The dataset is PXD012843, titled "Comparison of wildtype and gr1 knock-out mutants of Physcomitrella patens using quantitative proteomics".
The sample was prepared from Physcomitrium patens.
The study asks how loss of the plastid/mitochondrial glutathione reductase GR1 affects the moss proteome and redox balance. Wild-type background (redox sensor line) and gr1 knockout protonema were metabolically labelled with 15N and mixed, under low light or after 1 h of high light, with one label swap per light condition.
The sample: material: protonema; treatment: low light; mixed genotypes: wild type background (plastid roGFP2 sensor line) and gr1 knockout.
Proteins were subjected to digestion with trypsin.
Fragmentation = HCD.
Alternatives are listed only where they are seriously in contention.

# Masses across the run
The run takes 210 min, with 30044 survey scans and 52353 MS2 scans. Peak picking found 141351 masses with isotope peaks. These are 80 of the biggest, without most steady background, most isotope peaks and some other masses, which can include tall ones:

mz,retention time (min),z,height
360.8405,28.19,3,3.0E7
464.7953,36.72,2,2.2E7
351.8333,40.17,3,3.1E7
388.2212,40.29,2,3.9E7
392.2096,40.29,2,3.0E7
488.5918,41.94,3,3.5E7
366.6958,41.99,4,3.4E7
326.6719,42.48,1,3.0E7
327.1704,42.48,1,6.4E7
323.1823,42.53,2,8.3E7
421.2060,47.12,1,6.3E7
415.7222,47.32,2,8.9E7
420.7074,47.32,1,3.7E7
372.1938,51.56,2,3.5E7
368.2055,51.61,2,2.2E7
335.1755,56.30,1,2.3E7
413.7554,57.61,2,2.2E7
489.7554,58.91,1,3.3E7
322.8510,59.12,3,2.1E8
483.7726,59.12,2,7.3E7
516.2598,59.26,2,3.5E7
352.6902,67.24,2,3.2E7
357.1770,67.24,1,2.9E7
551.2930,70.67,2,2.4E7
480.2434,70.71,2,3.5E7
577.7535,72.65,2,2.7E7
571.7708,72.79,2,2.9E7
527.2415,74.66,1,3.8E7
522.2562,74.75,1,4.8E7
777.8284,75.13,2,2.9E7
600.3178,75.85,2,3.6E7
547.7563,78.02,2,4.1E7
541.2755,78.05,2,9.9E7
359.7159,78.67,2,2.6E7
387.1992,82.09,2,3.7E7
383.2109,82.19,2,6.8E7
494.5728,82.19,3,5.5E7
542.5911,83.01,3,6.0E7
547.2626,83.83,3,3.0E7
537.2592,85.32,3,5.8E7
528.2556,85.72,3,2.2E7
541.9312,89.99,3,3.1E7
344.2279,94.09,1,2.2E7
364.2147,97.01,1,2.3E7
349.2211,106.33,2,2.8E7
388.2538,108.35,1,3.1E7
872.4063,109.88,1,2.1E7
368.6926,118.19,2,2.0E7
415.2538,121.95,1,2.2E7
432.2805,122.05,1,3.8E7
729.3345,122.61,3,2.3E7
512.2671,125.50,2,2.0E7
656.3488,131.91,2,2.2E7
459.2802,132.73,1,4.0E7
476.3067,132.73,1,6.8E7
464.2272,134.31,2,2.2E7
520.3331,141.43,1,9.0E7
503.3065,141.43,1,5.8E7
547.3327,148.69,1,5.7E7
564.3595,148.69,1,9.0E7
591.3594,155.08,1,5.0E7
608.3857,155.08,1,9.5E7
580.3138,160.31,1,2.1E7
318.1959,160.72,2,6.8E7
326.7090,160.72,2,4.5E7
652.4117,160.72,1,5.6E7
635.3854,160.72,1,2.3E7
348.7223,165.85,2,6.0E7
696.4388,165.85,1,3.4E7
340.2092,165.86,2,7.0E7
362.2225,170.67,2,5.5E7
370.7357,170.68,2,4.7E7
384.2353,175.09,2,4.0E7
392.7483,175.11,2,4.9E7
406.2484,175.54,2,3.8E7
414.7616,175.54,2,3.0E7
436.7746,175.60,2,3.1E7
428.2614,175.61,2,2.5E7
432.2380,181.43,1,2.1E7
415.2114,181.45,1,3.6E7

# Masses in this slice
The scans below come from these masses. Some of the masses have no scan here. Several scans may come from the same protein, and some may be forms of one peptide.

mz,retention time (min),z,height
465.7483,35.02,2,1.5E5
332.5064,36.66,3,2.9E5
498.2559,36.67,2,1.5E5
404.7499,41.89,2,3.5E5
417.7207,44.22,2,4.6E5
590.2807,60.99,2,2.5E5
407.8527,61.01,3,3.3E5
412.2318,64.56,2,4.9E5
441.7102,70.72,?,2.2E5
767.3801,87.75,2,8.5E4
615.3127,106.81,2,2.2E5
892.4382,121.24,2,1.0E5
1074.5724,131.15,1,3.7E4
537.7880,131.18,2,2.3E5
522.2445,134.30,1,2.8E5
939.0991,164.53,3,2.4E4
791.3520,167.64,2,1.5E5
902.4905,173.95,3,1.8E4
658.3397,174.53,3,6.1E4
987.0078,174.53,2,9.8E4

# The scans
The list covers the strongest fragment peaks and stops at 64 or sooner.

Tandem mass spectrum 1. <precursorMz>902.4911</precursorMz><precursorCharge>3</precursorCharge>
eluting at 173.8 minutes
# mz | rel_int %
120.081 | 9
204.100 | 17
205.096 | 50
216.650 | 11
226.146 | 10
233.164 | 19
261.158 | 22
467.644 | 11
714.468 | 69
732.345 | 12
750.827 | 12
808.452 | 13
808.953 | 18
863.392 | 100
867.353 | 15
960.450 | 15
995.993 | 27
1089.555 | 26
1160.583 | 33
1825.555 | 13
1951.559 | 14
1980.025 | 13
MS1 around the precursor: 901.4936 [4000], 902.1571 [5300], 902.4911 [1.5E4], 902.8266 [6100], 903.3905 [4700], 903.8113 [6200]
Peak identities: 863.392 = y7 | 1089.555 = y9 +LL | 1160.583 = y10 +A | 995.993 = y18++ | 261.158 = b2 +FL | 714.468 = b6 | 808.452 = b15++ | 233.164 = a2 | 205.096 = internal GF | 120.081 = F immonium | 808.953 = b15++ iso1
ID: FLLALRPPPNPDNVALLPEGFEER picked at isotope +1
Reliability: 0.60
Other possibilities: nothing close
Source protein: Glycosyltransferase (LOC112288752, A0A2K1JTG9), if the peptide is right

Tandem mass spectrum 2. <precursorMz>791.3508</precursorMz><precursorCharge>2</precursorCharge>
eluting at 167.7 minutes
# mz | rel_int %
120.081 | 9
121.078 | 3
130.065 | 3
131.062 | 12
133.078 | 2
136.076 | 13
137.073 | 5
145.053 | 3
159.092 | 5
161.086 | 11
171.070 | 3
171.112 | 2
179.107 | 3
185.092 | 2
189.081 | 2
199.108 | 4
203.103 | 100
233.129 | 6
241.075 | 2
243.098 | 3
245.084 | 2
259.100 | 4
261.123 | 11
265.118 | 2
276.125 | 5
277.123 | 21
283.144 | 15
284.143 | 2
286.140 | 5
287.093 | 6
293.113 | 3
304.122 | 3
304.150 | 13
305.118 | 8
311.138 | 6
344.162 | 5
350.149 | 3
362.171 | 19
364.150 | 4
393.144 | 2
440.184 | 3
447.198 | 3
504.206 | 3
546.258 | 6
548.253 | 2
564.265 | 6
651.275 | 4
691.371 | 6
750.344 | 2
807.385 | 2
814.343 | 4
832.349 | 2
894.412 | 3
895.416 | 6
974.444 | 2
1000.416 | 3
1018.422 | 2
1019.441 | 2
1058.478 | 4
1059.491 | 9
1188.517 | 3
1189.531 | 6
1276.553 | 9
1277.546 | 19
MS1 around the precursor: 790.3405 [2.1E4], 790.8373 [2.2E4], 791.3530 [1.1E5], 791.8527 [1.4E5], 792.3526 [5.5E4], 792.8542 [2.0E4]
Peak identities: 203.103 = y2 +PS | 304.150 = y3 +T | 564.265 = y5 +PY | 750.344 = y6 +W | 311.138 = b2 +FY | 440.184 = b3 +E | 832.349 = b7 | 1018.422 = b8 +W | 185.092 = y2-H2O | 286.140 = y3-H2O | 546.258 = y5-H2O | 651.275 = b6-H2O | 814.343 = b7-H2O | 1000.416 = b8-H2O | 283.144 = a2 | 171.112 = internal TP-CO | 199.108 = internal TP | 233.129 = internal PY-CO | 261.123 = internal PY | 265.118 = internal TY | 293.113 = internal YE | 344.162 = internal PYT-H2O | 350.149 = internal YW | 362.171 = internal PYT | 364.150 = internal YEA | 548.253 = internal TYWP | 120.081 = F immonium | 136.076 = Y immonium | 159.092 = W immonium
ID: FYEAGTYWPYTPS
Reliability: 0.99
Other possibilities: nothing close
Source protein: alanine--glyoxylate transaminase (LOC112274328, A9TY57)

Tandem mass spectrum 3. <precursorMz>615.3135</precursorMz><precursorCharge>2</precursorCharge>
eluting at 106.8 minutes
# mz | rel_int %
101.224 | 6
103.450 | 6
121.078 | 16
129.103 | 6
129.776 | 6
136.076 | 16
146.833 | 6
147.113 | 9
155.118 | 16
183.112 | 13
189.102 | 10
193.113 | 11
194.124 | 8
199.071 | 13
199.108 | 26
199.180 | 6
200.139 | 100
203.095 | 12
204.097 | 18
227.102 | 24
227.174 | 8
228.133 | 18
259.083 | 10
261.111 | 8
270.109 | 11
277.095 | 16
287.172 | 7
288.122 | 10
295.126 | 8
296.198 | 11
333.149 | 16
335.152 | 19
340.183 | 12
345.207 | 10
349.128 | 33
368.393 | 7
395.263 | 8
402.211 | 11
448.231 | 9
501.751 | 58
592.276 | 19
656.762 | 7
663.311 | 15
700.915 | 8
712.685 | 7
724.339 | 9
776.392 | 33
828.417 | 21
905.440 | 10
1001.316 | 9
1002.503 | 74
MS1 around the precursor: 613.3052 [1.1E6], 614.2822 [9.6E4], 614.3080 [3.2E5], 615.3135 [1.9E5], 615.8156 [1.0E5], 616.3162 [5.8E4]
Peak identities: 147.113 = y1 +K | 592.276 = y5 | 663.311 = y6 +A | 776.392 = y7 +L | 905.440 = y8 +E | 1002.503 = y9 +P | 501.751 = y9++ | 228.133 = b2 +NL | 129.103 = y1-H2O | 200.139 = a2 | 199.108 = internal PE-CO | 227.102 = internal PE
ID: NLPELAGC(cam)EVK
Reliability: 0.99
Other possibilities: nothing close
Source protein: a variant or close relative of ribose-5-phosphate isomerase (LOC112282999, A9TF97)

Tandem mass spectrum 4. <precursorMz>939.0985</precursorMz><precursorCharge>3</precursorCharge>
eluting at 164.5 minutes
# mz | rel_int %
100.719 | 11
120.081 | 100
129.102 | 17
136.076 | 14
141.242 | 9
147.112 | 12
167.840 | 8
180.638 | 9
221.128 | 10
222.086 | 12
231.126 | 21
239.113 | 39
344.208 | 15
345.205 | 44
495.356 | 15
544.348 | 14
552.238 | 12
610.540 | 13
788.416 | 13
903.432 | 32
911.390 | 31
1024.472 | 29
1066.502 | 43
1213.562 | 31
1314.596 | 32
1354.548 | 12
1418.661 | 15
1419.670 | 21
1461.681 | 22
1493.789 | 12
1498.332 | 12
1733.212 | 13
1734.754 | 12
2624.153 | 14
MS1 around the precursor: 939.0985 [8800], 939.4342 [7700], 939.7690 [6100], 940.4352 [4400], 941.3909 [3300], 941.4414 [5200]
Peak identities: 147.112 = y1 +K | 544.348 = y5 | 788.416 = y7 +ED | 903.432 = y8 +D | 1066.502 = y9 +Y | 1213.562 = y10 +F | 1314.596 = y11 +T | 1461.681 = y12 +F | 239.113 = b2 +TH | 552.238 = b5 +PTD | 911.390 = b8 +PDF | 1024.472 = b9 +L | 129.102 = y1-H2O | 120.081 = F immonium | 136.076 = Y immonium
ID: THPTDPDFLNSEFTFYDEDANLVK
Reliability: 0.99
Other possibilities: nothing close
Source protein: Tyrosinase copper-binding domain-containing protein (LOC112286873, A0A2K1K1L4)

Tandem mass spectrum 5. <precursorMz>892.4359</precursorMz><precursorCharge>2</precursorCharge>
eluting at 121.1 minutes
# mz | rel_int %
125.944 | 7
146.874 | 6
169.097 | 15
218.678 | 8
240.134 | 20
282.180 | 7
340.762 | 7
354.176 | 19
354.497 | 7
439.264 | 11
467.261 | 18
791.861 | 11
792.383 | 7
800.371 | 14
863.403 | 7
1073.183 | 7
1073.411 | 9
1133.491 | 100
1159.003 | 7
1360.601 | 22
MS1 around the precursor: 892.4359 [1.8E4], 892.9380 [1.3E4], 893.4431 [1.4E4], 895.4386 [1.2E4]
Peak identities: 1133.491 = y9 | 1360.601 = y11 +NL | 800.371 = y14++ +PAA | 282.180 = b3 +ALP | 791.861 = y14-NH3++ | 169.097 = internal PA | 240.134 = internal PAA | 354.176 = internal PAAN | 467.261 = internal PAANL
ID: ALPAANLPEDC(cam)NTIER
Reliability: 0.90
Other possibilities: nothing close
Source protein: Tyrosinase copper-binding domain-containing protein (LOC112286873, A0A2K1K1L4)

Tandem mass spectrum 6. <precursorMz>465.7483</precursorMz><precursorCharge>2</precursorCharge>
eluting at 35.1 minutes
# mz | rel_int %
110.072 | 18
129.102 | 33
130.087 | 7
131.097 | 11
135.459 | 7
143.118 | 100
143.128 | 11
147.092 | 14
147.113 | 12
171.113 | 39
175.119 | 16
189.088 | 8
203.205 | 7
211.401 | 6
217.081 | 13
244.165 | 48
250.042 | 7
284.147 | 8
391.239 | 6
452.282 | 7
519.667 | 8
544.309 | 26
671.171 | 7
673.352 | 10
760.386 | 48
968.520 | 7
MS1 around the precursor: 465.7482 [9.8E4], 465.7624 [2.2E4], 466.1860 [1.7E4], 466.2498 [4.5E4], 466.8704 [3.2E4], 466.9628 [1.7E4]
Peak identities: 147.113 = y1 +K | 244.165 = y2 +P | 544.309 = y6 | 673.352 = y7 +E | 760.386 = y8 +S | 171.113 = b2 +AV | 129.102 = y1-H2O | 130.087 = y1-NH3 | 143.118 = a2 | 189.088 = internal SE-CO | 217.081 = internal SE
ID: AVSEGGSVPK
Reliability: 0.99
Other possibilities: nothing close
Source protein: Glycosyltransferase (LOC112288752, A0A2K1JTG9)

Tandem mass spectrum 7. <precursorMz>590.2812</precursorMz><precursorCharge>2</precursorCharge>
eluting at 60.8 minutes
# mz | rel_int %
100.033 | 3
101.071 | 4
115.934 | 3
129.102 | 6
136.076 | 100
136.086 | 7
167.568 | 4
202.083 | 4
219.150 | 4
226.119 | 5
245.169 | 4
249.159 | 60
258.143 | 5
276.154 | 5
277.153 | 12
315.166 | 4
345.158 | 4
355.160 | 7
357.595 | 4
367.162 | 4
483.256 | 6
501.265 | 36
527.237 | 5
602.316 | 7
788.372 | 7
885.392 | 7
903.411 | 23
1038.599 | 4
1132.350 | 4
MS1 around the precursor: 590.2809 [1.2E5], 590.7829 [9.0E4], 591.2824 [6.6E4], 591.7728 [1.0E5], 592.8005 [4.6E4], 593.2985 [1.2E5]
Peak identities: 276.154 = y2 +EK | 501.265 = y4 +PQ | 602.316 = y5 +T | 788.372 = y7 +DA | 903.411 = y8 +D | 277.153 = b2 +YL | 129.102 = y1-H2O | 258.143 = y2-H2O | 483.256 = y4-H2O | 885.392 = y8-H2O | 249.159 = a2 | 226.119 = internal PQ | 355.160 = internal PQE | 101.071 = Q immonium | 136.076 = Y immonium
ID: YLDDATPQEK
Reliability: 0.99
Other possibilities: nothing close
Source protein: Uncharacterized protein (LOC112277792, A0A2K1ICH6)

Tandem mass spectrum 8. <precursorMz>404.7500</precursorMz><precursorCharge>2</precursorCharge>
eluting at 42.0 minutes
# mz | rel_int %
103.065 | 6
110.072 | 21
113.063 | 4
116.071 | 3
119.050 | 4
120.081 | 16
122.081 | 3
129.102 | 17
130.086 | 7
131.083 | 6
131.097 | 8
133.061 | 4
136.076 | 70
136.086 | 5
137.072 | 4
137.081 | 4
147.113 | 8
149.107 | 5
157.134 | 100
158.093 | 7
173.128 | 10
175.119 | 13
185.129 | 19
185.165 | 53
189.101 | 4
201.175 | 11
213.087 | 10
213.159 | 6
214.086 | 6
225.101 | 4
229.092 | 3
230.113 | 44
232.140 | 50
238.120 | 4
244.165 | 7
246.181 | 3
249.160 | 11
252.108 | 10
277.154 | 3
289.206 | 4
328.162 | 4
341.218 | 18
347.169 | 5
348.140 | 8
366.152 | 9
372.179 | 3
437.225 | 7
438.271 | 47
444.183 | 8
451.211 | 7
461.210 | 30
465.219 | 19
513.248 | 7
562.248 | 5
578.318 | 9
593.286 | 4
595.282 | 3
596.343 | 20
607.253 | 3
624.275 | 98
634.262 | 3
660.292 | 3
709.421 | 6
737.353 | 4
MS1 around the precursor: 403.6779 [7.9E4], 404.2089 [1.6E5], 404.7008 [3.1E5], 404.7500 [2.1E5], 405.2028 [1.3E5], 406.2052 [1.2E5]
Peak identities: 147.113 = y1 +K | 244.165 = y2 +P | 341.218 = y3 +P | 438.271 = y4 +P | 596.343 = y6 +GT | 709.421 = y7 +I | 213.159 = b2 +VI | 129.102 = y1-H2O | 130.086 = y1-NH3 | 185.165 = a2
ID: VIGTPPPK
Reliability: 0.99
Other possibilities: nothing close
Source protein: Uncharacterized protein (LOC112277792, A0A2K1ICH6)

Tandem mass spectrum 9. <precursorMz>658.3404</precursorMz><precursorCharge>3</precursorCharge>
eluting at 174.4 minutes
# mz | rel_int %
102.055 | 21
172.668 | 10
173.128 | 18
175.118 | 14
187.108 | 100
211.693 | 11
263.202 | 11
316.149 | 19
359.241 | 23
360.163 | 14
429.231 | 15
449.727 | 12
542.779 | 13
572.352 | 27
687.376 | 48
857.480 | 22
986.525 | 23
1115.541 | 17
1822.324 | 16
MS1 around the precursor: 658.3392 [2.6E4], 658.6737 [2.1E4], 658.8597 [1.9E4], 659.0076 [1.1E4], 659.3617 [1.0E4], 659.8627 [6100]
Peak identities: 175.118 = y1 +R | 359.241 = y3 +IA | 572.352 = y5 +NV | 687.376 = y6 +D | 857.480 = y8 +GL | 986.525 = y9 +E | 316.149 = internal SLD | 102.055 = E immonium
ID: ASLDMILNEEGLDNVIAR
Reliability: 0.90
Other possibilities: nothing close
Source protein: alanine--glyoxylate transaminase (LOC112274328, A9TY57)

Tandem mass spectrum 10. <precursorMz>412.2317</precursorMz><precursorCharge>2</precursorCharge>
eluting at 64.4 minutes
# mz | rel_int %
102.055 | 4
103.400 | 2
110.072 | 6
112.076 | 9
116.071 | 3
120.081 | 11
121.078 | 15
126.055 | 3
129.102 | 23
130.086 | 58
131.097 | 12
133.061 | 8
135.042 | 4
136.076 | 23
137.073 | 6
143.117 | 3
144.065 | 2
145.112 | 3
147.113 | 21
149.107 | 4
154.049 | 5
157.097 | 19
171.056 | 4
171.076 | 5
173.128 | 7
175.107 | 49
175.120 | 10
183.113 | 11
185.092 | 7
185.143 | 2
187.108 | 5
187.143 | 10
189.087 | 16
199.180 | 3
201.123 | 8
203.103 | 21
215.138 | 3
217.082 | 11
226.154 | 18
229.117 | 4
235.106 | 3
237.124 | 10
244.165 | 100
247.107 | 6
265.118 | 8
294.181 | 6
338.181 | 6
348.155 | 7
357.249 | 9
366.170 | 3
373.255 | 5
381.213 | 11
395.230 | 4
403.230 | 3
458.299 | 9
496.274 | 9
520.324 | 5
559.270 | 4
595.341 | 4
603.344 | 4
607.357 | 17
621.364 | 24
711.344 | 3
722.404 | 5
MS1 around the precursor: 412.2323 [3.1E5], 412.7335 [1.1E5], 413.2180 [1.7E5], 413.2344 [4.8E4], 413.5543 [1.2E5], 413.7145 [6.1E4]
Peak identities: 147.113 = y1 +K | 244.165 = y2 +P | 357.249 = y3 +I | 458.299 = y4 +T | 621.364 = y5 +Y | 722.404 = y6 +T | 203.103 = b2 +TT | 366.170 = b3 +Y | 129.102 = y1-H2O | 130.086 = y1-NH3 | 226.154 = y2-H2O | 603.344 = y5-H2O | 185.092 = b2-H2O | 348.155 = b3-H2O | 175.107 = a2 | 403.230 = prec-H2O++ | 187.143 = internal TI-CO | 215.138 = internal TI | 237.124 = internal TY-CO | 247.107 = internal TY-H2O | 265.118 = internal TY | 136.076 = Y immonium
ID: TTYTIPK
Reliability: 0.99
Other possibilities: nothing close
Source protein: S1 motif domain-containing protein (LOC112287674, A0A2K1K004)

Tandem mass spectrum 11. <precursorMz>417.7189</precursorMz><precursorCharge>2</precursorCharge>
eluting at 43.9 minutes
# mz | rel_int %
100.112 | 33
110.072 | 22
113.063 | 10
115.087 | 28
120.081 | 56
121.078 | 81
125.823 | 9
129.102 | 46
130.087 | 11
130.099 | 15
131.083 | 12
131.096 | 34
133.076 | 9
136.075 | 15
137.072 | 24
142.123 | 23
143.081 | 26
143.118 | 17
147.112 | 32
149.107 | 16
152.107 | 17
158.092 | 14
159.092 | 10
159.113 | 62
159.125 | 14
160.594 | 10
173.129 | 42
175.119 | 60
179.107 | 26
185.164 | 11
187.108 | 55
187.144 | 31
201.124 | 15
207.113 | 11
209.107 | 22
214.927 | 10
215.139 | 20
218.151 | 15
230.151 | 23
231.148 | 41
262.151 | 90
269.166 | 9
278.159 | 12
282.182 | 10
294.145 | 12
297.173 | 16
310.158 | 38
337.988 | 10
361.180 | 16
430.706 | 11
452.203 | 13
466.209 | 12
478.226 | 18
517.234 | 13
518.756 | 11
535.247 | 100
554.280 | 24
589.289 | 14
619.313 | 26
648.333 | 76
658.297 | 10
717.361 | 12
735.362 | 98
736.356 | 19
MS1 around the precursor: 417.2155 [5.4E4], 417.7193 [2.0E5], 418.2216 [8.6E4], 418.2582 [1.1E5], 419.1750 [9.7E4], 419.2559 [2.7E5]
Peak identities: 175.119 = y1 +R | 262.151 = y2 +S | 478.226 = y4 +TD | 535.247 = y5 +G | 648.333 = y6 +L | 735.362 = y7 +S | 187.108 = b2 +VS | 158.092 = y1-NH3 | 517.234 = y5-H2O | 282.182 = b3-H2O | 159.113 = a2
ID: VSLGTDSR
Reliability: 0.99
Other possibilities: nothing close
Source protein: phosphoglucomutase (alpha-D-glucose-1,6-bisphosphate-dependent) (LOC112273514, A0A7I4FD23)

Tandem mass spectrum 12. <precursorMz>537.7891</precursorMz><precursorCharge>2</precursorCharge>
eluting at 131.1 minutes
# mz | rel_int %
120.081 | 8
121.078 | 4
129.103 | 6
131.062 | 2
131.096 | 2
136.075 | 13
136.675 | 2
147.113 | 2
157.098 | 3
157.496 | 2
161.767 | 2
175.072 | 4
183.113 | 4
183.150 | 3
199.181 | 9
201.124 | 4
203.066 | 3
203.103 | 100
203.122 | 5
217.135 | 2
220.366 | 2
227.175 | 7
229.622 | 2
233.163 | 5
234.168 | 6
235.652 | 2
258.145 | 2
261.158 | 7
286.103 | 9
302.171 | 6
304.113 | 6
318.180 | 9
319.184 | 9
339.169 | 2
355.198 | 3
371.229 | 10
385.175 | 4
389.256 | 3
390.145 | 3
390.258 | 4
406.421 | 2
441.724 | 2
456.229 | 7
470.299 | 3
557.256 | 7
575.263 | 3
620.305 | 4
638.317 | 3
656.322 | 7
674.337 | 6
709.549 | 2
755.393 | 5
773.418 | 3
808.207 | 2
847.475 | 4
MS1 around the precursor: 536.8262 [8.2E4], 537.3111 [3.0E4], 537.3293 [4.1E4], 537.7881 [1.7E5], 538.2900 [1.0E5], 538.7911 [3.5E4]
Peak identities: 203.103 = y2 +PS | 302.171 = y3 +V | 203.066 = b2 +SD | 304.113 = b3 +T | 575.263 = b6 +VTA | 674.337 = b7 +V | 286.103 = b3-H2O | 385.175 = b4-H2O | 557.256 = b6-H2O | 656.322 = b7-H2O | 755.393 = b8-H2O | 175.072 = a2 | 183.113 = internal TV-H2O | 201.124 = internal TV | 371.229 = internal VTAV
ID: SDTVTAVVVPS
Reliability: 0.99
Other possibilities: nothing close
Source protein: alanine--glyoxylate transaminase (LOC112274328, A9TY57)

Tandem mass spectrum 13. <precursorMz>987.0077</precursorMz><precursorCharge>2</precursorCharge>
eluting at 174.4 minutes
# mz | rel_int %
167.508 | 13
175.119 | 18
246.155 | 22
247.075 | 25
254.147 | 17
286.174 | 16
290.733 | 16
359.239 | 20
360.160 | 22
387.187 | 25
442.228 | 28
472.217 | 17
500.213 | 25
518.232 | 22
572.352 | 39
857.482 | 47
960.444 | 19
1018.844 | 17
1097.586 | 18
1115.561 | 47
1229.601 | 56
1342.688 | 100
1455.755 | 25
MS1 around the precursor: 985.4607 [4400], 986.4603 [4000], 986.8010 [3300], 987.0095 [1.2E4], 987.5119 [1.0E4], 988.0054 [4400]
Same neutral mass as scan 9, at another charge and at about the same time. Recurring here: that scan's y1, y3, y5 and y8.
Peak identities: 175.119 = y1 +R | 246.155 = y2 +A | 359.239 = y3 +I | 572.352 = y5 +NV | 857.482 = y8 +GLD | 1115.561 = y10 +EE | 1229.601 = y11 +N | 1342.688 = y12 +L | 1455.755 = y13 +I | 387.187 = b4 | 518.232 = b5 +M | 254.147 = b3-H2O | 500.213 = b5-H2O | 247.075 = internal DM | 360.160 = internal LDM | 442.228 = internal LDNV
ID: ASLDMILNEEGLDNVIAR
Reliability: 0.99
Other possibilities: nothing close
Source protein: alanine--glyoxylate transaminase (LOC112274328, A9TY57)

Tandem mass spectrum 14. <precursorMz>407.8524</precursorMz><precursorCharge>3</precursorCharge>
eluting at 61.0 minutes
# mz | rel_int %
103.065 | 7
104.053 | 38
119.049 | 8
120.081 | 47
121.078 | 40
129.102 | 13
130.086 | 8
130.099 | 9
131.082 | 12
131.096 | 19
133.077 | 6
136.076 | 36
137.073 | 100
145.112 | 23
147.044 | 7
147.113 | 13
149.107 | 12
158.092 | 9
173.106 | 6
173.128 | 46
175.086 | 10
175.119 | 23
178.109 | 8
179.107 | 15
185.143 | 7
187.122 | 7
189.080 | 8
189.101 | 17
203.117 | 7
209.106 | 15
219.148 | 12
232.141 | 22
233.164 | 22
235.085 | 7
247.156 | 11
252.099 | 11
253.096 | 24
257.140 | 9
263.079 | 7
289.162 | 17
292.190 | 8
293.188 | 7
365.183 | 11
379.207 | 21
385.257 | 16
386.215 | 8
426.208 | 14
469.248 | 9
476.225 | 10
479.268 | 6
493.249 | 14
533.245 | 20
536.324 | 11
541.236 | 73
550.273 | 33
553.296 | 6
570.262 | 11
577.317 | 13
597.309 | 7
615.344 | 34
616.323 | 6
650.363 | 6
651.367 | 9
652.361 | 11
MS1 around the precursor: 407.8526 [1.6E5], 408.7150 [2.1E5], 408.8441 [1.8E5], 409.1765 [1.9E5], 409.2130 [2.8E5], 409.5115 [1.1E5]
Peak identities: 175.119 = y1 +R | 232.141 = y2 +G | 379.207 = y3 +F | 493.249 = y4 +N | 550.273 = y5 +G | 426.208 = b4 | 541.236 = b5 +D | 158.092 = y1-NH3 | 476.225 = y4-NH3 | 533.245 = y5-NH3 | 104.053 = M immonium | 120.081 = F immonium
ID: RPGDDMGNFGR
Reliability: 0.99
Other possibilities: nothing close
Source protein: Tyrosinase copper-binding domain-containing protein (LOC112286873, A0A2K1K1L4)

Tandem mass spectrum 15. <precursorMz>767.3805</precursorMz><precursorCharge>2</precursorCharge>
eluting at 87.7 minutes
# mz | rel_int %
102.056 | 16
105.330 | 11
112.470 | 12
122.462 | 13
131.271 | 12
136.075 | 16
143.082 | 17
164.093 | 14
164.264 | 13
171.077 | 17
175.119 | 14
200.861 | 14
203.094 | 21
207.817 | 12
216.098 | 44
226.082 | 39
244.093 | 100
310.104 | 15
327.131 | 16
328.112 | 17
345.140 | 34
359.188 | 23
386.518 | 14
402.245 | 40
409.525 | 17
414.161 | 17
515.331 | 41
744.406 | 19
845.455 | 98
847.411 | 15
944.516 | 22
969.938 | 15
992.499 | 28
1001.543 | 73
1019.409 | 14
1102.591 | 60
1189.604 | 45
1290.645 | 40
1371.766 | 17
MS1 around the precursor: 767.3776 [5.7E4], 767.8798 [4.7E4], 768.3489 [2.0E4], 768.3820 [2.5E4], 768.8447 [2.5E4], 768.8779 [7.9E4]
Peak identities: 175.119 = y1 +R | 402.245 = y4 +GAV | 515.331 = y5 +I | 744.406 = y7 +ND | 845.455 = y8 +T | 944.516 = y9 +V | 1001.543 = y10 +G | 1102.591 = y11 +T | 1189.604 = y12 +S | 1290.645 = y13 +T | 244.093 = b2 +NE | 345.140 = b3 +T | 1019.409 = b10 | 226.082 = b2-H2O | 327.131 = b3-H2O | 328.112 = b3-NH3 | 414.161 = b4-H2O | 216.098 = a2 | 102.056 = E immonium
ID: NETSTGVTNDIGAVR
Reliability: 0.99
Other possibilities: nothing close
Source protein: alanine--glyoxylate transaminase (LOC112274328, A9TY57)

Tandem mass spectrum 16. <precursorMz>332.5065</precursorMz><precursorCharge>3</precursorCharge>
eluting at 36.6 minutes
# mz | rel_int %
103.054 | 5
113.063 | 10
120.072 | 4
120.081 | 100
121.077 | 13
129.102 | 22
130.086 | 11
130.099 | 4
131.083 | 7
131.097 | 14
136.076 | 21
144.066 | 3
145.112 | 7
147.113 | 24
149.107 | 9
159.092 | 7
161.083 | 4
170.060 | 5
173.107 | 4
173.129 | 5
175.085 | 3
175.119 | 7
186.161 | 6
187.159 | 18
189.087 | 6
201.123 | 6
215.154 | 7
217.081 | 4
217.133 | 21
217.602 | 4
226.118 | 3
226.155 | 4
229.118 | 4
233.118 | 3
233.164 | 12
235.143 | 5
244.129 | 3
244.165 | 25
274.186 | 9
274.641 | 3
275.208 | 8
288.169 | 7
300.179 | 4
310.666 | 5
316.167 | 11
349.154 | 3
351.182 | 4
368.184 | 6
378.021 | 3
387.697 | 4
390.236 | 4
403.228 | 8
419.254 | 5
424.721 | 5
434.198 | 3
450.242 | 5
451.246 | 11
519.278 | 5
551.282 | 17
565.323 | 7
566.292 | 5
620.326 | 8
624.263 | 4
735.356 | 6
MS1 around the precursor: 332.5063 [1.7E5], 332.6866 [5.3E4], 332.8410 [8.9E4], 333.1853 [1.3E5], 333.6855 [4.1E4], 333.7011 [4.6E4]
Peak identities: 147.113 = y1 +K | 275.208 = y2 +K | 390.236 = y3 +D | 519.278 = y4 +E | 620.326 = y5 +T | 310.666 = y5++ | 735.356 = y6 +D | 368.184 = y6++ | 424.721 = y7++ +L | 129.102 = y1-H2O | 130.086 = y1-NH3 | 233.164 = a2 | 120.081 = F immonium
ID: FLDTEDKK
Reliability: 0.99
Other possibilities: nothing close
Source protein: Uncharacterized protein (LOC112294659, A0A2K1J472)

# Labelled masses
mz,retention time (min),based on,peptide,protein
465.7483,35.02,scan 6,AVSEGGSVPK,Glycosyltransferase (A0A2K1JTG9)
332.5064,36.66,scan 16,FLDTEDKK,Uncharacterized protein (A0A2K1J472)
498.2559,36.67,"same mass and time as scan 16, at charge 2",FLDTEDKK,Uncharacterized protein (A0A2K1J472)
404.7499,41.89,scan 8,VIGTPPPK,Uncharacterized protein (A0A2K1ICH6)
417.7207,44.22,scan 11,VSLGTDSR,"phosphoglucomutase (alpha-D-glucose-1,6-bisphosphate-dependent) (A0A7I4FD23)"
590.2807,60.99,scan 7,YLDDATPQEK,Uncharacterized protein (A0A2K1ICH6)
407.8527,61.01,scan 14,RPGDDMGNFGR,Tyrosinase copper-binding domain-containing protein (A0A2K1K1L4)
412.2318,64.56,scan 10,TTYTIPK,S1 motif domain-containing protein (A0A2K1K004)
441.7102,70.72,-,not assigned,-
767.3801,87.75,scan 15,NETSTGVTNDIGAVR,alanine--glyoxylate transaminase (A9TY57)
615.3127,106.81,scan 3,NLPELAGC(cam)EVK,a variant or close relative of ribose-5-phosphate isomerase (A9TF97)
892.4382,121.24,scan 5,ALPAANLPEDC(cam)NTIER,Tyrosinase copper-binding domain-containing protein (A0A2K1K1L4)
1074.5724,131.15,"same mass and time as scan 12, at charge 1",SDTVTAVVVPS,alanine--glyoxylate transaminase (A9TY57)
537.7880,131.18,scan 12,SDTVTAVVVPS,alanine--glyoxylate transaminase (A9TY57)
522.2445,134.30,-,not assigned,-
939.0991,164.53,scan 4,THPTDPDFLNSEFTFYDEDANLVK,Tyrosinase copper-binding domain-containing protein (A0A2K1K1L4)
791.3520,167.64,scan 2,FYEAGTYWPYTPS,alanine--glyoxylate transaminase (A9TY57)
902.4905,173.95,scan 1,FLLALRPPPNPDNVALLPEGFEER picked at isotope +1 (uncertain),"Glycosyltransferase (A0A2K1JTG9), if the peptide is right"
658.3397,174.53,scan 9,ASLDMILNEEGLDNVIAR,alanine--glyoxylate transaminase (A9TY57)
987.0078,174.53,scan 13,ASLDMILNEEGLDNVIAR,alanine--glyoxylate transaminase (A9TY57)

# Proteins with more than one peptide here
- Scans 2, 9, 12, 13 and 15: 4 peptides of alanine--glyoxylate transaminase (LOC112274328, A9TY57). These scans cover residues 146-160, 240-252, 261-278 and 306-316 of its 402 residues.
- Scans 4, 5 and 14: 3 peptides of Tyrosinase copper-binding domain-containing protein (LOC112286873, A0A2K1K1L4). These scans cover residues 43-58, 297-307 and 338-361 of its 552 residues.
- Scans 7 and 8: 2 peptides of Uncharacterized protein (LOC112277792, A0A2K1ICH6). These scans cover residues 137-146 and 250-257 of its 483 residues.